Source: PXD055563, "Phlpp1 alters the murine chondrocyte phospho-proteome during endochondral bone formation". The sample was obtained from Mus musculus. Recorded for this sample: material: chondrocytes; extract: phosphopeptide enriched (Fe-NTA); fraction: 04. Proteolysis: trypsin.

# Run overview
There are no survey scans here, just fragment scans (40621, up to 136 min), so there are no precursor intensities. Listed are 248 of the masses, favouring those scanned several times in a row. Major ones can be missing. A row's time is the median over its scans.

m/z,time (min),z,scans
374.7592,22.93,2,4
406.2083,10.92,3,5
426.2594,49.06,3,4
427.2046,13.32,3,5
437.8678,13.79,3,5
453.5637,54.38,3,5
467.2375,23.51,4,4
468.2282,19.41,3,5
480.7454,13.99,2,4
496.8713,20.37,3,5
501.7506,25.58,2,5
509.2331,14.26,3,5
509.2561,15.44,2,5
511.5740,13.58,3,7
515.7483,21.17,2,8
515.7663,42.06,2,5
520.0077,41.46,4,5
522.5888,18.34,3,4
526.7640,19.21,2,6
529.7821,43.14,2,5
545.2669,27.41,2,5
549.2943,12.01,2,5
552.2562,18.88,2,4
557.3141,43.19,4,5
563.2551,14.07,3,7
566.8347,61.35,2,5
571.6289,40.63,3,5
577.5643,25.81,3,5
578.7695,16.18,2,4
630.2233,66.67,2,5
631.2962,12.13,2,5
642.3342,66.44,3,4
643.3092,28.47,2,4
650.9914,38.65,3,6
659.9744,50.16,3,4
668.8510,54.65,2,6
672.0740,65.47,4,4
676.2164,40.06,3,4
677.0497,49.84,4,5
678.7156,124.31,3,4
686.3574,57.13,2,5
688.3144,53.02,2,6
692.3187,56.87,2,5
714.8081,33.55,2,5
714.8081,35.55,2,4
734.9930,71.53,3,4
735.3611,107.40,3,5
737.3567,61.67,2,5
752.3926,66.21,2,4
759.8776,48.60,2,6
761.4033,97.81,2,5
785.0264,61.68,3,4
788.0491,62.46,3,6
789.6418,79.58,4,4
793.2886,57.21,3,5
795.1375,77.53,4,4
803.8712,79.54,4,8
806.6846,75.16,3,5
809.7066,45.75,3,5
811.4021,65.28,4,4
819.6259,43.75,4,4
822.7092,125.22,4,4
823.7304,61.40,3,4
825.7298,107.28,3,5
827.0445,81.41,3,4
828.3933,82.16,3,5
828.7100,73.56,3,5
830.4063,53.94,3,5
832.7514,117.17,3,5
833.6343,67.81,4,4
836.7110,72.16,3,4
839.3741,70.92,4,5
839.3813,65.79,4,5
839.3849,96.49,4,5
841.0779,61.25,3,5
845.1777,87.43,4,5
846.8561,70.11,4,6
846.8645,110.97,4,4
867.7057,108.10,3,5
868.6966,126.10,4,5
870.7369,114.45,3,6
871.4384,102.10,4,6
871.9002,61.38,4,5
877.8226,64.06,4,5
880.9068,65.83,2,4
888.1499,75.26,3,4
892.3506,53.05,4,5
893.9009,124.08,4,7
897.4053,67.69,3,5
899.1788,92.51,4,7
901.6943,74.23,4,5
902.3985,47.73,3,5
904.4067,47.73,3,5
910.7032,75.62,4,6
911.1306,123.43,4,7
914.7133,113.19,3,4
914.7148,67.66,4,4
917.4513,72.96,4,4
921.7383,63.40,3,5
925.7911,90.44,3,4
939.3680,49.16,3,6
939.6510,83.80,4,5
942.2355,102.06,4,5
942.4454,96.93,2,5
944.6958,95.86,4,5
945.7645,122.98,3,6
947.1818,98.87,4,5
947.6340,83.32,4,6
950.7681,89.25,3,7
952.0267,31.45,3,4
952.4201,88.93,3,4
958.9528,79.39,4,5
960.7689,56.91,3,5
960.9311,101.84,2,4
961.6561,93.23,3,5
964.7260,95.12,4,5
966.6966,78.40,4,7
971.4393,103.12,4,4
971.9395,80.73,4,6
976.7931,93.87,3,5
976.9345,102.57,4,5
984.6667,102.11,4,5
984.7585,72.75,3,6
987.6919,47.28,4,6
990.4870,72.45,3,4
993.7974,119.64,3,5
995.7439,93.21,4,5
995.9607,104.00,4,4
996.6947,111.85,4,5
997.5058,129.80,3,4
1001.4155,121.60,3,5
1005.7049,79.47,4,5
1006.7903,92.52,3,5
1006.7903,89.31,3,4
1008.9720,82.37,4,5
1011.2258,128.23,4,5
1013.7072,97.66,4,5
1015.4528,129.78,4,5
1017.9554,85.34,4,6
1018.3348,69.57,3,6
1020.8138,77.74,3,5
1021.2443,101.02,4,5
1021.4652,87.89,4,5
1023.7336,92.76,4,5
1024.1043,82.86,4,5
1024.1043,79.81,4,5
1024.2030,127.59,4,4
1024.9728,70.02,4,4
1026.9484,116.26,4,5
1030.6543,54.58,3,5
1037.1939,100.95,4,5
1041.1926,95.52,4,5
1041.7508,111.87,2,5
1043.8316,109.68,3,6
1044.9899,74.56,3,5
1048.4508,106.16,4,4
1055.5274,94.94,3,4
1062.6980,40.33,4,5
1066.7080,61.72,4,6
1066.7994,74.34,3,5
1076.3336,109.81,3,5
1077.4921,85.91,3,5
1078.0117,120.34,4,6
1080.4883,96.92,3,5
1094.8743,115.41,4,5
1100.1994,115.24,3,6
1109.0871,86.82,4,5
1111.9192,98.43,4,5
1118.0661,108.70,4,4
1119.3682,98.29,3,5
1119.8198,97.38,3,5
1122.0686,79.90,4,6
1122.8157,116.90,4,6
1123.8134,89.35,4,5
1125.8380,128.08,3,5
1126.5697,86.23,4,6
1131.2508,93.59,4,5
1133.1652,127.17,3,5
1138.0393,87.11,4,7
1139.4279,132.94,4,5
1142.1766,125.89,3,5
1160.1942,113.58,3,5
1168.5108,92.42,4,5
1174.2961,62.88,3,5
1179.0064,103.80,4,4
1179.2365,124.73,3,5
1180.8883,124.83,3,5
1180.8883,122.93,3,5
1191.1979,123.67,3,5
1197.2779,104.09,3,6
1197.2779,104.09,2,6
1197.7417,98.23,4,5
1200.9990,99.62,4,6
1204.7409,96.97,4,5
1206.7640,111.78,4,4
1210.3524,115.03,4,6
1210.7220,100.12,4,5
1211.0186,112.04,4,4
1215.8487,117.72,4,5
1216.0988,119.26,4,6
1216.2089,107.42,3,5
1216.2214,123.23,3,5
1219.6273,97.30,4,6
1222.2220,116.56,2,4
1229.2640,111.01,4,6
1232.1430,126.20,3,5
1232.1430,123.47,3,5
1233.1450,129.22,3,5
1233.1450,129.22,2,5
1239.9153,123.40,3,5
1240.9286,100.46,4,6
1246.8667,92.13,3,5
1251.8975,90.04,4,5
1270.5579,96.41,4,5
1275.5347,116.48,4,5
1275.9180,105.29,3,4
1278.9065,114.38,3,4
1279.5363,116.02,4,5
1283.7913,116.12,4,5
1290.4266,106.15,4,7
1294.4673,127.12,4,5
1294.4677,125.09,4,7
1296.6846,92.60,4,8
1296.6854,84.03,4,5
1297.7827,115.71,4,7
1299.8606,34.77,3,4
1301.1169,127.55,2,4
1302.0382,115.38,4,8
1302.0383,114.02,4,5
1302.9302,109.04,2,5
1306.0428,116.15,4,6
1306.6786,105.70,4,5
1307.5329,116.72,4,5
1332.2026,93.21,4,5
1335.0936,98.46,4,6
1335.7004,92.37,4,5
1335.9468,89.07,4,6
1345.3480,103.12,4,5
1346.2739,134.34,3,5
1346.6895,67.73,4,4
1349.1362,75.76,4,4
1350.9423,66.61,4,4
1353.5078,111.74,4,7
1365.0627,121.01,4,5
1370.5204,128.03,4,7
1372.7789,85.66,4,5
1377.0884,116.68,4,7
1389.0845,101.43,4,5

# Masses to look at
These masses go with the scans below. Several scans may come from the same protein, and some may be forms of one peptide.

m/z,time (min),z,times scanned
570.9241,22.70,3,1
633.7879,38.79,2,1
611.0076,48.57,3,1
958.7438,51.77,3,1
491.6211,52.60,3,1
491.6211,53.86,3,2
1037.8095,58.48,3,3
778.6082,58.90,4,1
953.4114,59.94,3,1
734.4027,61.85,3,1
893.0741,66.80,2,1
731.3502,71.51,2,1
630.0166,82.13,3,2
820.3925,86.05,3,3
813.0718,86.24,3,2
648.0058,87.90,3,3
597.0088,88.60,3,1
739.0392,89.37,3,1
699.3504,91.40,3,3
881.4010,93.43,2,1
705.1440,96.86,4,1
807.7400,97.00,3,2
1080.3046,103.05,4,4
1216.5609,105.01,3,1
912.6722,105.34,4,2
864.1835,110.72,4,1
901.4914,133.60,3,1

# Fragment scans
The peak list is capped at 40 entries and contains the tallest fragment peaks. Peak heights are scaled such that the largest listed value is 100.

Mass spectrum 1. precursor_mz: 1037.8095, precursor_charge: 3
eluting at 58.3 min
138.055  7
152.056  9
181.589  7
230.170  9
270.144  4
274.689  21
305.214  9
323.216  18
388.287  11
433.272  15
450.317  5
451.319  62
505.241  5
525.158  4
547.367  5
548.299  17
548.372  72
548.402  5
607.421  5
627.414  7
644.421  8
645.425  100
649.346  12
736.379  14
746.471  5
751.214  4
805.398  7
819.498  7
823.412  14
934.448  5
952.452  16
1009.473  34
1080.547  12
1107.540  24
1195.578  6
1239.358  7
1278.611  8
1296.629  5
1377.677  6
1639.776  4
Call: [TMTpro]-QDTSSEGVSTVEDQNDS[Phospho]DSTPPK[TMTpro]
Confidence in the match: about even, 50%
Other possibilities: [TMTpro]-QDTSSEGVSTVEDQNDSDS[Phospho]TPPK[TMTpro] (about even, 45%)
From: Zinc finger E-box-binding homeobox 1 (Zeb1, Q64318)
Matched peaks (first sequence): {"y3": 645.425, "y2": 548.372, "y1": 451.319, "b7": 1009.473, "y2^2": 274.689, "y3^2": 323.216, "b2": 548.299, "b6": 952.452, "b1": 433.272, "b5": 823.412, "b4": 736.379, "b3": 649.346, "cleaved tag": 305.214, "b10-H2O": 1278.611, "b5-H2O": 805.398, "y3-H2O": 627.414, "b11-H2O": 1377.677, "b9": 1195.578, "b10": 1296.629, "b6-H2O": 934.448, "y4": 746.471}

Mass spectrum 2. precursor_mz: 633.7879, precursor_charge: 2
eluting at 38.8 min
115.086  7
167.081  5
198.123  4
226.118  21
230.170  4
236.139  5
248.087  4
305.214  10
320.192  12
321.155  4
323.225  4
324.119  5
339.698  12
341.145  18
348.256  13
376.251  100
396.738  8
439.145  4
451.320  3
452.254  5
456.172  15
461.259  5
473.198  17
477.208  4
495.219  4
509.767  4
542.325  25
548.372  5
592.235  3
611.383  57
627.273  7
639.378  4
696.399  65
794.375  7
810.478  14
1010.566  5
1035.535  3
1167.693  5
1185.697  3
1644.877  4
Call: [TMTpro]-APS[Phospho]PGPQDN
Confidence in the match: almost certain, 99%
Other possibilities: none
From: DNA repair protein XRCC1 (Xrcc1, Q60596)
Matched peaks: {"b1": 376.251, "b5-H3PO4": 696.399, "b3-H3PO4": 542.325, "PQ internal": 226.118, "PQD internal": 341.145, "y4": 473.198, "y4-NH3": 456.172, "a1": 348.256, "cleaved tag": 305.214, "b5": 794.375, "y6": 627.273, "PGPQD internal": 495.219, "y2": 248.087, "PQ-CO internal": 198.123, "b4-H3PO4": 639.378}

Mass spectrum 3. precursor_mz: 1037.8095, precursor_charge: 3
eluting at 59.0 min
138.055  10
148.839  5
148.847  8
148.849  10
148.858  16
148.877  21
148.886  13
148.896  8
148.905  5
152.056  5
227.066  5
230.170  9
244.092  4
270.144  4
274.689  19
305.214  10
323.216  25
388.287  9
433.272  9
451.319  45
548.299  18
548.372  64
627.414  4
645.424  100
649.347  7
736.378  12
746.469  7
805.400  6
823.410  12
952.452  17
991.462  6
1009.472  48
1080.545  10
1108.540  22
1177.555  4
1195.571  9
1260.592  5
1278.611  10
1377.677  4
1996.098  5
Call: [TMTpro]-QDTSSEGVSTVEDQNDS[Phospho]DSTPPK[TMTpro]
Confidence in the match: less likely, 35%
Other possibilities: [TMTpro]-QDTSSEGVSTVEDQNDSDS[Phospho]TPPK[TMTpro] (less likely, 30%); [TMTpro]-QDTSSEGVST[Phospho]VEDQNDSDSTPPK[TMTpro] (less likely, 25%)
From: Zinc finger E-box-binding homeobox 1 (Zeb1, Q64318)
Matched peaks (first sequence): {"y3": 645.424, "y2": 548.372, "b7": 1009.472, "y1": 451.319, "y3^2": 323.216, "b8": 1108.540, "y2^2": 274.689, "b2": 548.299, "b6": 952.452, "b5": 823.410, "b4": 736.378, "b10-H2O": 1278.611, "a8": 1080.545, "cleaved tag": 305.214, "b1": 433.272, "b9": 1195.571, "b3": 649.347, "y4": 746.469, "b5-H2O": 805.400, "b7-H2O": 991.462, "DQ internal": 244.092, "y3-H2O": 627.414, "b11-H2O": 1377.677, "b9-H2O": 1177.555}

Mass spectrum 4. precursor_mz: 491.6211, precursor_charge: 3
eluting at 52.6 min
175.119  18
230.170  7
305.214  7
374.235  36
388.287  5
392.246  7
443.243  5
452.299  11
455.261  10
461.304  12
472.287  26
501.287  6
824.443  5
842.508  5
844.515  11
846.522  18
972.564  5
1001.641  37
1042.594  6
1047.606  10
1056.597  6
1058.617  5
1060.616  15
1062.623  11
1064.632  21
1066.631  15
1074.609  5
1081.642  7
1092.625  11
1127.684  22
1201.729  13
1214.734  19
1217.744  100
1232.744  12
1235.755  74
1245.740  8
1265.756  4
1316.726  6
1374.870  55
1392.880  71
Call: [TMTpro]-S[Phospho]PK[TMTpro]PSLR
Confidence in the match: highly likely, 90%
Other possibilities: none
From: Septin-9 (Septin9, Q80UG5)
Matched peaks: {"y6": 1001.641, "y4": 472.287, "y1": 175.119, "b3-H3PO4^2": 452.299, "y4-NH3": 455.261, "cleaved tag": 305.214, "b3^2": 501.287}

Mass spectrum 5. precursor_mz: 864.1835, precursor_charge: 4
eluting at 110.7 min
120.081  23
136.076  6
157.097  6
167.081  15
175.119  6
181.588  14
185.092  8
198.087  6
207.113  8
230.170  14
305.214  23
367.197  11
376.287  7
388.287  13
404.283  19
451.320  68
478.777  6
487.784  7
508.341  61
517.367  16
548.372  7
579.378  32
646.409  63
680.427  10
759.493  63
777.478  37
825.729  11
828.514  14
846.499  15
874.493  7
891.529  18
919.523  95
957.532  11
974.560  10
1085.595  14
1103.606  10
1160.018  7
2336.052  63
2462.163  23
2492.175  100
Call: [TMTpro]-VLELC[Carbamidomethyl]PSISFQSTGEAGDSVQS[Phospho]PTAGK[TMTpro]
Confidence in the match: almost certain, 98%
Other possibilities: none
From: SURP and G-patch domain-containing protein 2 (Sugp2, Q8CH09)
Matched peaks: {"b5": 919.523, "y1": 451.320, "b4": 759.493, "b3": 646.409, "y2": 508.341, "y5": 777.478, "y3": 579.378, "cleaved tag": 305.214, "immonium F": 120.081, "b1": 404.283, "a5": 891.529, "b2": 517.367, "PS-H2O internal": 167.081, "y6-H3PO4": 846.499, "b7-H2O": 1085.595, "b7": 1103.606, "y7-H3PO4": 974.560, "y4": 680.427, "PS internal": 185.092, "a1": 376.287, "y7-H3PO4^2": 487.784, "PS-CO internal": 157.097}

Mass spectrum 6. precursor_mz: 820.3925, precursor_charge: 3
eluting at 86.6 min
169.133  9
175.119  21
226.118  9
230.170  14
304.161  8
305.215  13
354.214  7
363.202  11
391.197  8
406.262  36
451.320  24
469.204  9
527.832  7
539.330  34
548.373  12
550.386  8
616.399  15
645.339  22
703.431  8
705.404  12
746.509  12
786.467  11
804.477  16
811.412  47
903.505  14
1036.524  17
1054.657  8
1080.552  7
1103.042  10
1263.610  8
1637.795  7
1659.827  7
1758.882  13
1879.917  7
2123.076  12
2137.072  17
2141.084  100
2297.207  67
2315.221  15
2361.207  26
Call: [TMTpro]-TPISTPVSGT[Phospho]PQPS[Phospho]PMIER
Confidence in the match: about even, 55%
Other possibilities: [TMTpro]-TPISTPVS[Phospho]GTPQPS[Phospho]PMIER (less likely, 35%); [TMTpro]-TPIST[Phospho]PVSGTPQPS[Phospho]PMIER (less likely, 5%)
From: BAR/IMD domain-containing adapter protein 2-like 1 (Baiap2l1, Q9DBJ3)
Matched peaks (first sequence): {"y7-H3PO4": 811.412, "b1": 406.262, "y5": 645.339, "y1": 175.119, "y9-H3PO4": 1036.524, "b5": 804.477, "b3": 616.399, "cleaved tag": 305.215, "b5-H2O": 786.467, "y2": 304.161, "b4": 703.431}

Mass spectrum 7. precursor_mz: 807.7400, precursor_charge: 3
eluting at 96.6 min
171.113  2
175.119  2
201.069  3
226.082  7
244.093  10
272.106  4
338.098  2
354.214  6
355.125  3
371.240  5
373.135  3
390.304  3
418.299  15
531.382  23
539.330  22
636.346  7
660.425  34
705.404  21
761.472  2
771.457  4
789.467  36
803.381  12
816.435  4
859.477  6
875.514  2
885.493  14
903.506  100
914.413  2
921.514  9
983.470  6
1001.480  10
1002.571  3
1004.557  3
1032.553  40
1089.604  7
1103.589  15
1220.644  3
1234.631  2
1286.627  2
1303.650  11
Call: [TMTpro]-LLEENEAMSVPTPS[Phospho]PAPVR
Confidence in the match: almost certain, 99%
Other possibilities: none
From: BAR/IMD domain-containing adapter protein 2-like 1 (Baiap2l1, Q9DBJ3)
Matched peaks: {"b5": 903.506, "b6": 1032.553, "b4": 789.467, "b3": 660.425, "b2": 531.382, "y5": 539.330, "y7-H3PO4": 705.404, "b7": 1103.589, "b1": 418.299, "b5-H2O": 885.493, "y7": 803.381, "b9-H2O": 1303.650, "y9": 1001.480, "EN internal": 244.093, "EN-H2O internal": 226.082, "y11-H3PO4": 1089.604, "y9-H2O": 983.470, "y3-NH3": 354.214, "y3": 371.240, "b4-H2O": 771.457, "EEN-H2O internal": 355.125, "y10-H3PO4": 1002.571, "y12-H3PO4": 1220.644, "a1": 390.304, "EEN internal": 373.135, "a6": 1004.557, "a4": 761.472, "a5": 875.514, "b8": 1234.631, "y1": 175.119}

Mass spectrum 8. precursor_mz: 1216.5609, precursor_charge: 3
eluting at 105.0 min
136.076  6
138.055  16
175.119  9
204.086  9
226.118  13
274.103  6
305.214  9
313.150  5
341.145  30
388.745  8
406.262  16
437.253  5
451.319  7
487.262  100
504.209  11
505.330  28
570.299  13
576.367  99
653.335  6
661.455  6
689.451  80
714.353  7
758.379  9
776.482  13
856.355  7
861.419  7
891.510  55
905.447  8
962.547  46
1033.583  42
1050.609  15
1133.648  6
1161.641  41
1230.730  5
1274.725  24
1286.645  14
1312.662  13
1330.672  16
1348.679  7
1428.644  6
Call: [TMTpro]-TVAISDAAQLPQDYC[Carbamidomethyl]TT[Phospho]PGGTLFSTT[Phospho]PGGTR
Confidence in the match: about even, 55%
Other possibilities: [TMTpro]-TVAISDAAQLPQDY[Phospho]C[Carbamidomethyl]TTPGGTLFSTT[Phospho]PGGTR (less likely, 25%); [TMTpro]-TVAISDAAQLPQDYC[Carbamidomethyl]T[Phospho]TPGGTLFSTT[Phospho]PGGTR (less likely, 10%)
From: Eukaryotic translation initiation factor 4E-binding protein 2 (Eif4ebp2, P70445)
Matched peaks (first sequence): {"y5": 487.262, "b3": 576.367, "b4": 689.451, "b6": 891.510, "b7": 962.547, "b8": 1033.583, "b9": 1161.641, "PQD internal": 341.145, "b2": 505.330, "b10": 1274.725, "b1": 406.262, "y14-H3PO4": 1330.672, "b5": 776.482, "PQ internal": 226.118, "y6-H3PO4": 570.299, "PQDY internal": 504.209, "y1": 175.119, "y8-H3PO4": 758.379, "cleaved tag": 305.214, "y9-H3PO4": 905.447, "y8": 856.355, "y14": 1428.644, "SDA internal": 274.103, "immonium Y": 136.076, "a9": 1133.648, "a4": 661.455, "PGGT internal": 313.150}

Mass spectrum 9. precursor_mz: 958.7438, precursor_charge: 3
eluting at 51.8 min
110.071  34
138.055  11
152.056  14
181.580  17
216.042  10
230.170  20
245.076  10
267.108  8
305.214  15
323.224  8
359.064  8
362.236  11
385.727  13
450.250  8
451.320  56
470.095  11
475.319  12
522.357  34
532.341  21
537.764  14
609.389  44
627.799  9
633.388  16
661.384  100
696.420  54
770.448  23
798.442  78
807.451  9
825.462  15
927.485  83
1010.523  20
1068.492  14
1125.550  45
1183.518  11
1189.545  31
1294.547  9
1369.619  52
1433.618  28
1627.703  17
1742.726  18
Call: [TMTpro]-GLGEHEM[Oxidation]DEDEEDY[Phospho]ESSAK[TMTpro]
Confidence in the match: almost certain, 99%
Other possibilities: none
From: Leucyl-cystinyl aminopeptidase (Lnpep, Q8C129)
Matched peaks: {"b4": 661.384, "b6": 927.485, "b5": 798.442, "y1": 451.320, "y4": 696.420, "b10-CH4SO": 1369.619, "b8-CH4SO": 1125.550, "y3": 609.389, "y2": 522.357, "immonium H": 110.071, "b8": 1189.545, "b10": 1433.618, "a5": 770.448, "b3": 532.341, "b7-CH4SO": 1010.523, "b13-CH4SO": 1742.726, "b12-CH4SO": 1627.703, "a4": 633.388, "y5": 825.462, "cleaved tag": 305.214, "y6": 1068.492, "b7^2": 537.764, "b2": 475.319, "y7": 1183.518, "b1": 362.236, "DE internal": 245.076, "immonium Y(ph)": 216.042, "y5-H2O": 807.451, "y8-H2O": 1294.547, "DY[Phospho] internal": 359.064, "EH internal": 267.108}

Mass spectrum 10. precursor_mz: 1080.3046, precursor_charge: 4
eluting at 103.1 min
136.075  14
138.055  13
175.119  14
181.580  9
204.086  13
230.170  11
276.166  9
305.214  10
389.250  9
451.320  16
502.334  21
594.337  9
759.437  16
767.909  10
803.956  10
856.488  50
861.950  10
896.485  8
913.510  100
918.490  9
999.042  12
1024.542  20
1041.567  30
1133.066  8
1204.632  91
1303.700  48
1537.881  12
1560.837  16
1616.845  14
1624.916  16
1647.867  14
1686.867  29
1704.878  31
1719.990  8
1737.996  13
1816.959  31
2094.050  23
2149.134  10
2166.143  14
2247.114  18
Call: [TMTpro]-K[TMTpro]SS[Phospho]LTQSNTSLGSDSTLSSTSGSLVYQGPGAELLTR
Confidence in the match: less likely, 25%
Other possibilities: [TMTpro]-K[TMTpro]SSLTQS[Phospho]NTSLGSDSTLSSTSGSLVYQGPGAELLTR (less likely, 20%); [TMTpro]-K[TMTpro]S[Phospho]SLTQSNTSLGSDSTLSSTSGSLVYQGPGAELLTR (less likely, 20%); [TMTpro]-K[TMTpro]SSLT[Phospho]QSNTSLGSDSTLSSTSGSLVYQGPGAELLTR (less likely, 15%)
From: Rab11 family-interacting protein 5 (Rab11fip5, Q6ZQ33)
Matched peaks (first sequence): {"y9": 913.510, "y11": 1204.632, "y8": 856.488, "y12": 1303.700, "b10-H2O": 1704.878, "y10": 1041.567, "y4": 502.334, "y10-NH3": 1024.542, "b10-H3PO4": 1624.916, "y15": 1560.837, "y7": 759.437, "immonium Y": 136.075, "y1": 175.119, "y16": 1647.867, "b11-H3PO4": 1737.996, "b14-H3PO4^2": 999.042, "b9-H3PO4": 1537.881, "b10^2": 861.950, "cleaved tag": 305.214, "b8^2": 767.909, "y2": 276.166, "b5-H2O^2": 594.337, "y3": 389.250, "b11^2": 918.490, "y9-NH3": 896.485, "b16-H2O^2": 1133.066}

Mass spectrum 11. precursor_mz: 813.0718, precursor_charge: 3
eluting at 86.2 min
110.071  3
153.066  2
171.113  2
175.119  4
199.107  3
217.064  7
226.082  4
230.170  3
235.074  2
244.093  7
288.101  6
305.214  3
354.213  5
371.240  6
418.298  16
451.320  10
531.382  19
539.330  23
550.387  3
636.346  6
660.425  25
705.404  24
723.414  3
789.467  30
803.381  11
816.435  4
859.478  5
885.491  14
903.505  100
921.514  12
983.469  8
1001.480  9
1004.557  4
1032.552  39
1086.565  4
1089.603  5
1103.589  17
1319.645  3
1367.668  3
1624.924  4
Relative to scan 7, the neutral mass is about 16.00 Da heavier. Shared peaks include scan 7's b5, b6, b7, y1, y3, y5, y7 and y9.
Call: [TMTpro]-LLEENEAM[Oxidation]SVPTPS[Phospho]PAPVR
Confidence in the match: almost certain, 98%
Other possibilities: none
From: BAR/IMD domain-containing adapter protein 2-like 1 (Baiap2l1, Q9DBJ3)
Matched peaks: {"b5": 903.505, "b6": 1032.552, "b4": 789.467, "b3": 660.425, "y7-H3PO4": 705.404, "y5": 539.330, "b2": 531.382, "b7": 1103.589, "b1": 418.298, "b5-H2O": 885.491, "y7": 803.381, "y9": 1001.480, "y9-H2O": 983.469, "EN internal": 244.093, "M[Oxidation]S-H2O internal": 217.064, "y3": 371.240, "y3-NH3": 354.213, "y11-H3PO4": 1089.603, "a6": 1004.557, "EN-H2O internal": 226.082, "b7-NH3": 1086.565, "y1": 175.119, "cleaved tag": 305.214, "b9-H2O": 1319.645, "PT internal": 199.107, "M[Oxidation]S internal": 235.074, "PT-CO internal": 171.113}

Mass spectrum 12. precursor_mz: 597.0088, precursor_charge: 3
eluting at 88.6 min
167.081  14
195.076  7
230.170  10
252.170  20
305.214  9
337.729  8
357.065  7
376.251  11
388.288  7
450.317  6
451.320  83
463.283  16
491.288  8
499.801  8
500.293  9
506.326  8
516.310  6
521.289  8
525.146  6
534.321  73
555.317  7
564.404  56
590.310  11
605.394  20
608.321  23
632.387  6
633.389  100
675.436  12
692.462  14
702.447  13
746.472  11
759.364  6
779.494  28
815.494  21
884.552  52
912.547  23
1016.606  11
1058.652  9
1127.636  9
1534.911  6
Call: [TMTpro]-ASAVIS[Phospho]PSQLK[TMTpro]
Confidence in the match: almost certain, 99%
Other possibilities: none
From: Lysine-specific demethylase 4C (Kdm4c, Q8VCD7)
Matched peaks: {"b4": 633.389, "y1": 451.320, "b3": 534.321, "y2": 564.404, "y4": 779.494, "b7-H3PO4": 912.547, "b6-H3PO4": 815.494, "a4": 605.394, "b2": 463.283, "y3": 692.462, "y3-NH3": 675.436, "b5": 746.472, "b1": 376.251, "b9-H3PO4": 1127.636, "y7-H3PO4": 1058.652, "cleaved tag": 305.214, "a3": 506.326, "b3-H2O": 516.310}

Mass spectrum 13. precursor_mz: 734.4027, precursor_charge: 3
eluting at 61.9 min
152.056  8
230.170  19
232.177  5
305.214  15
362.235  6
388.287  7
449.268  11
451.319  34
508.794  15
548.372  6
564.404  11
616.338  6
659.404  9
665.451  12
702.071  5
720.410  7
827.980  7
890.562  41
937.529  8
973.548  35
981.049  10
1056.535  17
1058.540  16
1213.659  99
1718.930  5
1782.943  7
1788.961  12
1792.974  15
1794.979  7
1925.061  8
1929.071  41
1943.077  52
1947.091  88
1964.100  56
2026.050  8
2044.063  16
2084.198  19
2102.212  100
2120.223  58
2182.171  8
Call: [TMTpro]-GSPLSNRQS[Phospho]PQTLK[TMTpro]
Confidence in the match: almost certain, 98%
Other possibilities: none
From: Serine/threonine-protein kinase VRK3 (Vrk3, Q8K3G5)
Matched peaks: {"b9-H3PO4": 1213.659, "y5": 890.562, "y1": 451.319, "cleaved tag": 305.214, "b7^2": 508.794, "y3": 665.451, "b2": 449.268, "y2": 564.404, "b4": 659.404, "y12-H3PO4^2": 827.980, "b1": 362.235}

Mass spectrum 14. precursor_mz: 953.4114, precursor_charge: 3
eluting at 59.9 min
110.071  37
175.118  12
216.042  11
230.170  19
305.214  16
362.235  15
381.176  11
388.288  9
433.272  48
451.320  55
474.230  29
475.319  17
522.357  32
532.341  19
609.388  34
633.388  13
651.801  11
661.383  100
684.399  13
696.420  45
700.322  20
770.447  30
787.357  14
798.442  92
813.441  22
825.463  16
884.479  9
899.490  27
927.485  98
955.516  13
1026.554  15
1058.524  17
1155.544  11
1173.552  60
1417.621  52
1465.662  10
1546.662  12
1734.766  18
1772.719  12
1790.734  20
Compared with scan 9, the neutral mass is about 16.00 Da lighter. Shared peaks include that scan's b4, b5, b6, y1, y2, y3, y4 and y5. Moved by the same mass: that scan's b8 to 1173.552, b10 to 1417.621.
Call: [TMTpro]-GLGEHEMDEDEEDY[Phospho]ESSAK[TMTpro]
Confidence in the match: highly likely, 95%
Other possibilities: none
From: Leucyl-cystinyl aminopeptidase (Lnpep, Q8C129)
Matched peaks: {"b4": 661.383, "b6": 927.485, "b5": 798.442, "b8": 1173.552, "y1": 451.320, "b10": 1417.621, "y4": 696.420, "immonium H": 110.071, "y3": 609.388, "y2": 522.357, "a5": 770.447, "a6": 899.490, "b13": 1790.734, "b3": 532.341, "b2": 475.319, "b7": 1058.524, "y5": 825.463, "cleaved tag": 305.214, "b1": 362.235, "a4": 633.388, "b13-H2O": 1772.719, "b11": 1546.662, "b9^2": 651.801, "b8-H2O": 1155.544, "immonium Y(ph)": 216.042}

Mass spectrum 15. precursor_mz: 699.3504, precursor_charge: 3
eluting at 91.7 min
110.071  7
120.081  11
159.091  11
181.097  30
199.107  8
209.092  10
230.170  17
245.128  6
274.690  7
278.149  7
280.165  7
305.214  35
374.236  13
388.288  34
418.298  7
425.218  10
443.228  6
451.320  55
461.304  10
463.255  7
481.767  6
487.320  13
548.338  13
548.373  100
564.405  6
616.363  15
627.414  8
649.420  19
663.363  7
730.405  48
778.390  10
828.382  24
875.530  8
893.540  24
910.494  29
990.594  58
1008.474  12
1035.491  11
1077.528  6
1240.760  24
Call: [TMTpro]-S[Phospho]LENPT[Phospho]PPFTPK[TMTpro]
Confidence in the match: almost certain, 99%
Other possibilities: none
From: Rho guanine nucleotide exchange factor 11 (Arhgef11, Q68FM7)
Matched peaks: {"y2": 548.373, "y6": 990.594, "y1": 451.320, "b4-H3PO4": 730.405, "cleaved tag": 305.214, "TP-H2O internal": 181.097, "y5": 893.540, "b4": 828.382, "y3": 649.420, "b3-H3PO4": 616.363, "b2-H3PO4": 487.320, "b6-H3PO4": 1008.474, "immonium F": 120.081, "y5-H2O": 875.530, "TP internal": 199.107, "y2^2": 274.690, "PF internal": 245.128, "PPFT internal": 443.228}

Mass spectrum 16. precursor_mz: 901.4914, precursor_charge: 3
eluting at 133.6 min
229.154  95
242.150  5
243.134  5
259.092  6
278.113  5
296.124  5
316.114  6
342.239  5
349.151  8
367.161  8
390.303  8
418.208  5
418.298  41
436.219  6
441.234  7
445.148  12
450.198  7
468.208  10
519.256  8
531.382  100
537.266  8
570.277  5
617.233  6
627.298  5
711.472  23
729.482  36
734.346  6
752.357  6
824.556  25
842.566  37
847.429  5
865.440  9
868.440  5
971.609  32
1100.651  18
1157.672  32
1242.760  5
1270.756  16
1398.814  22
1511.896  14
Call: [TMTpro]-IIPTLEEGLQLPS[Phospho]PTATSQLPL
Confidence in the match: more likely than not, 80%
Other possibilities: [TMTpro]-IIPTLEEGLQLPSPTATS[Phospho]QLPL (less likely, 10%); [TMTpro]-IIPTLEEGLQLPSPTAT[Phospho]SQLPL (less likely, 5%)
From: Heterogeneous nuclear ribonucleoprotein K (Hnrnpk, P61979)
Matched peaks (first sequence): {"b2": 531.382, "y2": 229.154, "b1": 418.298, "b5": 842.566, "b4": 729.482, "b8": 1157.672, "b6": 971.609, "b5-H2O": 824.556, "b4-H2O": 711.472, "b10": 1398.814, "b7": 1100.651, "b9": 1270.756, "b11": 1511.896, "a1": 390.303, "PTLE internal": 441.234, "EEG internal": 316.114, "EE internal": 259.092, "PTLEE internal": 570.277, "y3": 342.239, "LE internal": 243.134, "LQ internal": 242.150, "PTLEEG internal": 627.298, "a9": 1242.760}

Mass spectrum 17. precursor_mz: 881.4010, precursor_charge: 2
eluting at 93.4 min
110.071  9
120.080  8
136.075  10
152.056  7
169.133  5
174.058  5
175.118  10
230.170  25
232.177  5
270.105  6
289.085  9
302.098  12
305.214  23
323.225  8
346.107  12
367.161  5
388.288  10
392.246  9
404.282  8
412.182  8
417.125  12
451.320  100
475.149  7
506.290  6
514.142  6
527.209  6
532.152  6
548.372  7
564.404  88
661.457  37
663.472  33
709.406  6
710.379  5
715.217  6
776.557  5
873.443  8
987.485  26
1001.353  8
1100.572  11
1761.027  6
Call: [Acetyl]-MDGEDDS[Phospho]NLVIK[TMTpro]
Confidence in the match: almost certain, 99%
Other possibilities: none
From: PSME3-interacting protein (Psme3ip1, Q91WE2)
Matched peaks: {"y1": 451.320, "y2": 564.404, "y3": 663.472, "cleaved tag": 305.214, "DGED internal": 417.125, "DGE internal": 302.098, "b3": 346.107, "b2": 289.085, "b9-H3PO4": 1001.353, "b4": 475.149, "y4": 776.557, "b1": 174.058}

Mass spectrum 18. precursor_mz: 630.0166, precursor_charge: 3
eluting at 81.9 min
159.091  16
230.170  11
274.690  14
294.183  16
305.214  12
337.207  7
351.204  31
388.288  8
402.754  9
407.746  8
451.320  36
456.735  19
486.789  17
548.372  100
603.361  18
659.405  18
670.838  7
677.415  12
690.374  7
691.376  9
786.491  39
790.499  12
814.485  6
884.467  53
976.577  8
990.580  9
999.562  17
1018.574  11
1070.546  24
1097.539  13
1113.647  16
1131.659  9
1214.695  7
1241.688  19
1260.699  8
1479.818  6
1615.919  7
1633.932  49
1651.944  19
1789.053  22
Call: [TMTpro]-RGS[Phospho]NIWLEPK[TMTpro]
Confidence in the match: almost certain, 99%
Other possibilities: none
From: Rab11 family-interacting protein 5 (Rab11fip5, Q6ZQ33)
Matched peaks: {"y2": 548.372, "y1": 451.320, "b4-H3PO4^2": 351.204, "b5^2": 456.735, "y3-H2O": 659.405, "b7-H3PO4": 1113.647, "immonium W": 159.091, "b3-H3PO4^2": 294.183, "y2^2": 274.690, "y4": 790.499, "y3": 677.415, "cleaved tag": 305.214, "b5-H3PO4^2": 407.746, "y5": 976.577, "b8^2": 670.838, "b5-H3PO4": 814.485}

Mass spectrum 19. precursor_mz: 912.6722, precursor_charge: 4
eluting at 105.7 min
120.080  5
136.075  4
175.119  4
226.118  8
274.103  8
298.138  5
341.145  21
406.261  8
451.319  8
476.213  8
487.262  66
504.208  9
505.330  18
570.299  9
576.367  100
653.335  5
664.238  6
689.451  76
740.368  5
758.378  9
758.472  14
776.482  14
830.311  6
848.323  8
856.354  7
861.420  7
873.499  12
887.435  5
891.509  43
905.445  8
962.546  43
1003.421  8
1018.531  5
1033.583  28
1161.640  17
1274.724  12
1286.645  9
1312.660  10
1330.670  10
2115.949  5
Call: [TMTpro]-TVAISDAAQLPQDYC[Carbamidomethyl]TT[Phospho]PGGTLFSTT[Phospho]PGGTR
Confidence in the match: about even, 60%
Other possibilities: [TMTpro]-TVAISDAAQLPQDY[Phospho]C[Carbamidomethyl]TTPGGTLFSTT[Phospho]PGGTR (less likely, 20%); [TMTpro]-TVAISDAAQLPQDYC[Carbamidomethyl]T[Phospho]TPGGTLFSTT[Phospho]PGGTR (less likely, 15%)
From: Eukaryotic translation initiation factor 4E-binding protein 2 (Eif4ebp2, P70445)
Matched peaks (first sequence): {"b3": 576.367, "b4": 689.451, "y5": 487.262, "b7": 962.546, "b6": 891.509, "b8": 1033.583, "PQD internal": 341.145, "b2": 505.330, "b9": 1161.640, "b5": 776.482, "b5-H2O": 758.472, "b6-H2O": 873.499, "b10": 1274.724, "y14-H3PO4": 1330.670, "y6-H3PO4": 570.299, "y8-H3PO4": 758.378, "PQDY internal": 504.208, "y9": 1003.421, "PQ internal": 226.118, "b1": 406.261, "y9-H3PO4": 905.445, "SDA internal": 274.103, "y8": 856.354, "PQDYC[Carbamidomethyl] internal": 664.238, "immonium F": 120.080, "y10-H3PO4": 1018.531, "y1": 175.119, "immonium Y": 136.075}

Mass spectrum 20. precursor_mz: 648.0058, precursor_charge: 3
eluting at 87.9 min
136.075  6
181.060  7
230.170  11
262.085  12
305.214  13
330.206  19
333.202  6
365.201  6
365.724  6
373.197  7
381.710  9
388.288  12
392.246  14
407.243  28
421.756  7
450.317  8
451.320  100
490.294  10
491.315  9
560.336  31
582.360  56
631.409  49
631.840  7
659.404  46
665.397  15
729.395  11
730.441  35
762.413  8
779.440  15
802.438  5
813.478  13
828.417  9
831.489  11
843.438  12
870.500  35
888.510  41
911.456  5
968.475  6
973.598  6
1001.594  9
Call: [TMTpro]-SVS[Phospho]VATGLNM[Oxidation]MK[TMTpro]
Confidence in the match: almost certain, 99%
Other possibilities: none
From: BAR/IMD domain-containing adapter protein 2-like 1 (Baiap2l1, Q9DBJ3)
Matched peaks: {"y1": 451.320, "y2": 582.360, "b4-H3PO4": 659.404, "b7-H3PO4": 888.510, "b5-H3PO4": 730.441, "b3-H3PO4": 560.336, "y4-CH4SO": 779.440, "y3-CH4SO": 665.397, "b1": 392.246, "cleaved tag": 305.214, "y4": 843.438, "NM[Oxidation] internal": 262.085, "y3": 729.395, "b6-H3PO4": 831.489, "b2": 491.315, "b8-H3PO4": 1001.594, "b5": 828.417, "y3-CH4SO^2": 333.202, "b7-H2O": 968.475, "y3^2": 365.201, "b6-H2O": 911.456}

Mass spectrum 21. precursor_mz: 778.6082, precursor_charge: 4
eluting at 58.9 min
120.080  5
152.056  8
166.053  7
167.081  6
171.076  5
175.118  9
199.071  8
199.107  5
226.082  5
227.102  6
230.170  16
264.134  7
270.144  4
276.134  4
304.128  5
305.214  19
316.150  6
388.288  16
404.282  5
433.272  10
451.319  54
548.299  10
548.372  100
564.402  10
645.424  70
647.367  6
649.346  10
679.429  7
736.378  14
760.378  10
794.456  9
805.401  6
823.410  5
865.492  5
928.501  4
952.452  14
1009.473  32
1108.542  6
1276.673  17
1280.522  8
Call: [TMTpro]-QDTSSEGVSTVEDQNDSDST[Phospho]PPK[TMTpro]
Confidence in the match: less likely, 25%
Other possibilities: [TMTpro]-QDTSSEGVS[Phospho]TVEDQNDSDSTPPK[TMTpro] (less likely, 25%); [TMTpro]-QDTSSEGVSTVEDQNDS[Phospho]DSTPPK[TMTpro] (less likely, 20%); [TMTpro]-QDTSSEGVSTVEDQNDSDS[Phospho]TPPK[TMTpro] (less likely, 15%)
From: Zinc finger E-box-binding homeobox 1 (Zeb1, Q64318)
Matched peaks (first sequence): {"y2": 548.372, "y3": 645.424, "y1": 451.319, "b7": 1009.473, "cleaved tag": 305.214, "b4": 736.378, "b6": 952.452, "b2": 548.299, "b3": 649.346, "b1": 433.272, "b5-H2O": 805.401, "b8": 1108.542, "b5": 823.410}

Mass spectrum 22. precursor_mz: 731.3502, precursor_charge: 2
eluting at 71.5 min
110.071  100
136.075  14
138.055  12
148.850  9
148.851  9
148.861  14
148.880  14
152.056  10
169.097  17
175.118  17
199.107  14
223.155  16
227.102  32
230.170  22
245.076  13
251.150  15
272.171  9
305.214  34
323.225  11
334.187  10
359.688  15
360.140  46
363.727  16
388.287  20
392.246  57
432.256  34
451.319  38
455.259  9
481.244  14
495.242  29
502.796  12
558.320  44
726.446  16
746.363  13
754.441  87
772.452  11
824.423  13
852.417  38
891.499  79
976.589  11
Call: not identified

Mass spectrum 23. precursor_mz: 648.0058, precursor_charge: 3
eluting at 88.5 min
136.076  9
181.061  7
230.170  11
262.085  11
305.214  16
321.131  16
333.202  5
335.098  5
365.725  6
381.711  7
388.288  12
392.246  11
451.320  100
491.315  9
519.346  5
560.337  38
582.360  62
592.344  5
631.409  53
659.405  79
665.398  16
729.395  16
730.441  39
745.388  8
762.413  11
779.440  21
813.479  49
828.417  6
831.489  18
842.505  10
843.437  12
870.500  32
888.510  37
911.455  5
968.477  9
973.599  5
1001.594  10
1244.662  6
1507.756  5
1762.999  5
The same precursor as scan 20. The peaks in common include scan 20's b1, b2, b5, y1, y2, y3 and y4.
Call: [TMTpro]-SVS[Phospho]VATGLNM[Oxidation]MK[TMTpro]
Confidence in the match: almost certain, 99%
Other possibilities: none
From: BAR/IMD domain-containing adapter protein 2-like 1 (Baiap2l1, Q9DBJ3)
Matched peaks: {"y1": 451.320, "b4-H3PO4": 659.405, "y2": 582.360, "b5-H3PO4": 730.441, "b3-H3PO4": 560.337, "b7-H3PO4": 888.510, "y4-CH4SO": 779.440, "b6-H3PO4": 831.489, "y3": 729.395, "cleaved tag": 305.214, "y3-CH4SO": 665.398, "y4": 843.437, "NM[Oxidation] internal": 262.085, "b1": 392.246, "b8-H3PO4": 1001.594, "b7-H2O": 968.477, "b2": 491.315, "b5": 828.417, "b6-H2O": 911.455}

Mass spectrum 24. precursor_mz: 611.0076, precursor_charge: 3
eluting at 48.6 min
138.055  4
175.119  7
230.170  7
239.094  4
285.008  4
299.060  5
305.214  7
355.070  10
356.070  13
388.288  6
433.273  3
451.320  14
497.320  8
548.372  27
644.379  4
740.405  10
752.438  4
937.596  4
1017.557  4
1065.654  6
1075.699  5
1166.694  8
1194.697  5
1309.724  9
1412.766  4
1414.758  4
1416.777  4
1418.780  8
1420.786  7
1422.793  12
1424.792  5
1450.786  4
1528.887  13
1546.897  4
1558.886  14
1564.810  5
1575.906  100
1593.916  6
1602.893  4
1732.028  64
Call: [TMTpro]-QQK[TMTpro]PTLS[Phospho]GQR
Confidence in the match: less likely, 35%
Other possibilities: [TMTpro]-QQK[TMTpro]PT[Phospho]LSGQR (less likely, 15%)
From: eIF5-mimic protein 2 (Bzw1, Q9CQC6), if the peptide is right
Matched peaks (first sequence): {"y7-H3PO4": 740.405, "b3^2": 497.320, "y1": 175.119, "cleaved tag": 305.214, "b1": 433.273}

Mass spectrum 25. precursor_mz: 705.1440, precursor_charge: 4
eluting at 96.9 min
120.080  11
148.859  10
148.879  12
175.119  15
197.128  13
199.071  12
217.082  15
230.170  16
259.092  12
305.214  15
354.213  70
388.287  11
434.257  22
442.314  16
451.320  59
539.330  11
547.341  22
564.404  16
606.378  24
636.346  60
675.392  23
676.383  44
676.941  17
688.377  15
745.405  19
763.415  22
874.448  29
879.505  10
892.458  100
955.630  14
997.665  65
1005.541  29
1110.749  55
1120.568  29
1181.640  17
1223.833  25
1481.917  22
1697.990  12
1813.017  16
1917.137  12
Call: [TMTpro]-EIESEIDSEEELINK[TMTpro]K[TMTpro]
Confidence in the match: almost certain, 99%
Other possibilities: none
From: DNA replication licensing factor MCM6 (Mcm6, P97311)
Matched peaks: {"b5": 892.458, "y3": 997.665, "y1": 451.320, "y4": 1110.749, "b3": 676.383, "b5-H2O": 874.448, "b6": 1005.541, "b7": 1120.568, "y5": 1223.833, "y7": 1481.917, "b1": 434.257, "b2": 547.341, "b4": 763.415, "b4-H2O": 745.405, "y6^2": 676.941, "y10": 1813.017, "y2^2": 442.314, "cleaved tag": 305.214, "ES internal": 217.082, "y9": 1697.990, "ES-H2O internal": 199.071, "EE internal": 259.092}

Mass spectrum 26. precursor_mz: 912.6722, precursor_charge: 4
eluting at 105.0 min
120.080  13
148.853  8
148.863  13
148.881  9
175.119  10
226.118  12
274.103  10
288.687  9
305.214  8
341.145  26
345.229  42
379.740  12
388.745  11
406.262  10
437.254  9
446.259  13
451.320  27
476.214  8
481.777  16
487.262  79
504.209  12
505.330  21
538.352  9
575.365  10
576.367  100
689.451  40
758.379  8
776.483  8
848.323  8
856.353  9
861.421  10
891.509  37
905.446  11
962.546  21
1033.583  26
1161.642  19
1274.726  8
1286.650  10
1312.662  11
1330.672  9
Call: [TMTpro]-TVAISDAAQLPQDYC[Carbamidomethyl]TT[Phospho]PGGTLFSTT[Phospho]PGGTR
Confidence in the match: about even, 40%
Other possibilities: [TMTpro]-TVAISDAAQLPQDYC[Carbamidomethyl]TT[Phospho]PGGTLFS[Phospho]TTPGGTR (less likely, 20%); [TMTpro]-TVAISDAAQLPQDYC[Carbamidomethyl]T[Phospho]TPGGTLFSTT[Phospho]PGGTR (less likely, 10%); [TMTpro]-TVAISDAAQLPQDYC[Carbamidomethyl]TT[Phospho]PGGTLFST[Phospho]TPGGTR (less likely, 10%)
From: Eukaryotic translation initiation factor 4E-binding protein 2 (Eif4ebp2, P70445), if the peptide is right
Matched peaks (first sequence): {"b3": 576.367, "y5": 487.262, "b4": 689.451, "b6": 891.509, "PQD internal": 341.145, "b8": 1033.583, "b2": 505.330, "b7": 962.546, "b9": 1161.642, "immonium F": 120.080, "PQ internal": 226.118, "PQDY internal": 504.209, "y9-H3PO4": 905.446, "y1": 175.119, "b1": 406.262, "SDA internal": 274.103, "y8": 856.353, "y14-H3PO4": 1330.672, "b5": 776.483, "b10": 1274.726, "cleaved tag": 305.214, "y8-H3PO4": 758.379}

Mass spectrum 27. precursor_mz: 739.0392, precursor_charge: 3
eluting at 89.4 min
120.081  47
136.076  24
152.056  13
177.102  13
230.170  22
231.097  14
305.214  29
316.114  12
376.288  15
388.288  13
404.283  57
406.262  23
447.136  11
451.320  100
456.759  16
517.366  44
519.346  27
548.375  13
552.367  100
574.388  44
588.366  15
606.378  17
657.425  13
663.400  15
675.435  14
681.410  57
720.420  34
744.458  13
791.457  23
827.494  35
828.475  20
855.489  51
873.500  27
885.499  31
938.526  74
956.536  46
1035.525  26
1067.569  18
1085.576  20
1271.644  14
Call: [TMTpro]-VLGTS[Phospho]ETEEGFETK[TMTpro]
Confidence in the match: highly likely, 90%
Other possibilities: [TMTpro]-VLGTSET[Phospho]EEGFETK[TMTpro] (less likely, 10%)
From: Rab11 family-interacting protein 5 (Rab11fip5, Q6ZQ33)
Matched peaks (first sequence): {"y2": 552.367, "y1": 451.320, "b1": 404.283, "y3": 681.410, "immonium F": 120.081, "b3": 574.388, "b2": 517.366, "y5": 885.499, "cleaved tag": 305.214, "b6-H3PO4": 873.500, "y4": 828.475, "a1": 376.288, "y3-H2O": 663.400, "b4": 675.435, "ET internal": 231.097, "b5-H3PO4": 744.458, "b4-H2O": 657.425, "EEG internal": 316.114}

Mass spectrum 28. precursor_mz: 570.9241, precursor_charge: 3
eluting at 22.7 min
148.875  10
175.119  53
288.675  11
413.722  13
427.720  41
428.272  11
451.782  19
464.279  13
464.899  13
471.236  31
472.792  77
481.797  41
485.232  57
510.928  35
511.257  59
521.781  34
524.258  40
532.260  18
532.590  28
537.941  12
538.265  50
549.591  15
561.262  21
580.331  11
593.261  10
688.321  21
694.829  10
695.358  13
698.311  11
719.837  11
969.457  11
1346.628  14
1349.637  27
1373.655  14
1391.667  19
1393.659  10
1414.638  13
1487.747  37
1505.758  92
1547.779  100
Call: [TMTpro]-RDYDDM[Oxidation]S[Phospho]PRR
Confidence in the match: almost certain, 99%
Other possibilities: none
From: Heterogeneous nuclear ribonucleoprotein K (Hnrnpk, P61979)
Matched peaks: {"b5^2": 485.232, "y1": 175.119, "precursor-H3PO4^3": 538.265, "b4^2": 427.720, "precursor-CH4SO^3": 549.591, "b2^2": 288.675, "y3": 428.272, "b9-H3PO4^2": 719.837, "b5": 969.457, "b7-H3PO4^2": 593.261}

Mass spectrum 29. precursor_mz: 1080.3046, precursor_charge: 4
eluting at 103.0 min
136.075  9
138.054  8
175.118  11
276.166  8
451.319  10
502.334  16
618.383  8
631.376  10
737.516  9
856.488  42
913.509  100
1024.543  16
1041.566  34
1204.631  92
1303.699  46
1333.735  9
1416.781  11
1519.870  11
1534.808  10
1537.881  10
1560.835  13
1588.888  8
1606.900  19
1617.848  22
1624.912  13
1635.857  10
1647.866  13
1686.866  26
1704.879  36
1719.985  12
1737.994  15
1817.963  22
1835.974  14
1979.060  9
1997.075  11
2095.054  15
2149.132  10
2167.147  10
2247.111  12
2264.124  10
Call: [TMTpro]-K[TMTpro]SS[Phospho]LTQSNTSLGSDSTLSSTSGSLVYQGPGAELLTR
Confidence in the match: about even, 50%
Other possibilities: [TMTpro]-K[TMTpro]S[Phospho]SLTQSNTSLGSDSTLSSTSGSLVYQGPGAELLTR (less likely, 35%); [TMTpro]-K[TMTpro]SSLT[Phospho]QSNTSLGSDSTLSSTSGSLVYQGPGAELLTR (less likely, 15%)
From: Rab11 family-interacting protein 5 (Rab11fip5, Q6ZQ33)
Matched peaks (first sequence): {"y9": 913.509, "y11": 1204.631, "y12": 1303.699, "y8": 856.488, "b10-H2O": 1704.879, "y10": 1041.566, "b11-H2O": 1817.963, "b9-H2O": 1617.848, "y4": 502.334, "y10-NH3": 1024.543, "b11-H3PO4": 1737.994, "b14": 2095.054, "b11": 1835.974, "b10-H3PO4": 1624.912, "y16": 1647.866, "y15": 1560.835, "y1": 175.118, "b14-H3PO4": 1997.075, "y13": 1416.781, "b9-H3PO4": 1537.881, "y5": 631.376, "b8": 1534.808, "b9": 1635.857, "immonium Y": 136.075, "b1": 737.516, "b6": 1333.735, "b6-H3PO4^2": 618.383, "y2": 276.166}

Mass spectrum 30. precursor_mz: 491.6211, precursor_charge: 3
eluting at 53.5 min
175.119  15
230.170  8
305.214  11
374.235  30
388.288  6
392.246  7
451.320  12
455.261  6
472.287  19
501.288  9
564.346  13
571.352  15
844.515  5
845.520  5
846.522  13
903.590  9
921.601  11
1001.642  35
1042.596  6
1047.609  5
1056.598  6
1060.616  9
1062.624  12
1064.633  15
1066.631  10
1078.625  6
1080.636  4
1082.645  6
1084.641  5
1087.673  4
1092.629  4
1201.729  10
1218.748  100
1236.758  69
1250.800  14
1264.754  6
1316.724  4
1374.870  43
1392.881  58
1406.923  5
Same precursor as scan 4. Shared peaks include scan 4's b3^2, y1, y4 and y6.
Call: [TMTpro]-S[Phospho]PK[TMTpro]PSLR
Confidence in the match: almost certain, 98%
Other possibilities: none
From: Septin-9 (Septin9, Q80UG5)
Matched peaks: {"y6": 1001.642, "y4": 472.287, "y1": 175.119, "cleaved tag": 305.214, "b3-H3PO4": 903.590, "b3^2": 501.288, "y4-NH3": 455.261, "b5-H3PO4": 1087.673}

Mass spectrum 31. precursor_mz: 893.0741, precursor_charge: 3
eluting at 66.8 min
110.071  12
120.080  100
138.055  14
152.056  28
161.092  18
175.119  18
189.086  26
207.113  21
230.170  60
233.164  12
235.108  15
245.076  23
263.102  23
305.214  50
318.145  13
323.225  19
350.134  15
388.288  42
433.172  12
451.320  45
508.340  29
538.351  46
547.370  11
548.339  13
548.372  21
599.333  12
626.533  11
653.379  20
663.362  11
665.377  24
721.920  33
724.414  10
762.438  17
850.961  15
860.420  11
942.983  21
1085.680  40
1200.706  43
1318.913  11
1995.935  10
Call: no reliable match

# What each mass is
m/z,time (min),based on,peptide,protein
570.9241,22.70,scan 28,[TMTpro]-RDYDDM[Oxidation]S[Phospho]PRR,Hnrnpk
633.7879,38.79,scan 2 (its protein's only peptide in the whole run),[TMTpro]-APS[Phospho]PGPQDN,Xrcc1 (rests on one peptide)
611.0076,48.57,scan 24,[TMTpro]-QQK[TMTpro]PTLS[Phospho]GQR (only a guess),"Bzw1, if the peptide is right"
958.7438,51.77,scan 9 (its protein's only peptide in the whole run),[TMTpro]-GLGEHEM[Oxidation]DEDEEDY[Phospho]ESSAK[TMTpro],Lnpep (rests on one peptide)
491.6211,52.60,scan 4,[TMTpro]-S[Phospho]PK[TMTpro]PSLR,Septin9
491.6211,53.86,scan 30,[TMTpro]-S[Phospho]PK[TMTpro]PSLR,Septin9
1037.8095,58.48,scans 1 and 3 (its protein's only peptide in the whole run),[TMTpro]-QDTSSEGVSTVEDQNDS[Phospho]DSTPPK[TMTpro] (site uncertain),Zeb1 (rests on one peptide)
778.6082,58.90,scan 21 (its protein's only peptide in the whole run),[TMTpro]-QDTSSEGVSTVEDQNDSDST[Phospho]PPK[TMTpro] (site uncertain),Zeb1 (rests on one peptide)
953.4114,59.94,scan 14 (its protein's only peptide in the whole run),[TMTpro]-GLGEHEMDEDEEDY[Phospho]ESSAK[TMTpro],Lnpep (rests on one peptide)
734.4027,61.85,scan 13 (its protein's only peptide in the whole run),[TMTpro]-GSPLSNRQS[Phospho]PQTLK[TMTpro],Vrk3 (rests on one peptide)
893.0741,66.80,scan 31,unknown,-
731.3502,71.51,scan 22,unknown,-
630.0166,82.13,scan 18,[TMTpro]-RGS[Phospho]NIWLEPK[TMTpro],Rab11fip5
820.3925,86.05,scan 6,[TMTpro]-TPISTPVSGT[Phospho]PQPS[Phospho]PMIER (site uncertain),Baiap2l1
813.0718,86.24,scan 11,[TMTpro]-LLEENEAM[Oxidation]SVPTPS[Phospho]PAPVR,Baiap2l1
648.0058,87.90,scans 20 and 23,[TMTpro]-SVS[Phospho]VATGLNM[Oxidation]MK[TMTpro],Baiap2l1
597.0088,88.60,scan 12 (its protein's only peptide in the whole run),[TMTpro]-ASAVIS[Phospho]PSQLK[TMTpro],Kdm4c (rests on one peptide)
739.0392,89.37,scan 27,[TMTpro]-VLGTS[Phospho]ETEEGFETK[TMTpro] (site uncertain),Rab11fip5
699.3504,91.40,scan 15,[TMTpro]-S[Phospho]LENPT[Phospho]PPFTPK[TMTpro],Arhgef11
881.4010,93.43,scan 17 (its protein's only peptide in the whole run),[Acetyl]-MDGEDDS[Phospho]NLVIK[TMTpro],Psme3ip1 (rests on one peptide)
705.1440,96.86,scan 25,[TMTpro]-EIESEIDSEEELINK[TMTpro]K[TMTpro],Mcm6
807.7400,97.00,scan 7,[TMTpro]-LLEENEAMSVPTPS[Phospho]PAPVR,Baiap2l1
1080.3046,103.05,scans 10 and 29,[TMTpro]-K[TMTpro]SS[Phospho]LTQSNTSLGSDSTLSSTSGSLVYQGPGAELLTR (site uncertain),Rab11fip5
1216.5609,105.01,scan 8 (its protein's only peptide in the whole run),[TMTpro]-TVAISDAAQLPQDYC[Carbamidomethyl]TT[Phospho]PGGTLFSTT[Phospho]PGGTR (site uncertain),Eif4ebp2 (rests on one peptide)
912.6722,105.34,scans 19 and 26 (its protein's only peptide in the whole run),[TMTpro]-TVAISDAAQLPQDYC[Carbamidomethyl]TT[Phospho]PGGTLFSTT[Phospho]PGGTR (site uncertain),Eif4ebp2 (rests on one peptide)
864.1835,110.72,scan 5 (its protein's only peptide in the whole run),[TMTpro]-VLELC[Carbamidomethyl]PSISFQSTGEAGDSVQS[Phospho]PTAGK[TMTpro],Sugp2 (rests on one peptide)
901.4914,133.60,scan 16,[TMTpro]-IIPTLEEGLQLPS[Phospho]PTATSQLPL (site uncertain),Hnrnpk

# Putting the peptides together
- Scans 6, 7, 11, 20 and 23: 3 peptides of BAR/IMD domain-containing adapter protein 2-like 1 (Baiap2l1, Q9DBJ3). These scans cover residues 248-266, 330-341 and 400-418 of its 514 residues.
- Scans 10, 18, 27 and 29: 3 peptides of Rab11 family-interacting protein 5 (Rab11fip5, Q6ZQ33). These scans cover residues 277-312, 726-735 and 1034-1047 of its 1353 residues.
- Scans 16 and 28: 2 peptides of Heterogeneous nuclear ribonucleoprotein K (Hnrnpk, P61979). These scans cover residues 104-125 and 278-287 of its 463 residues.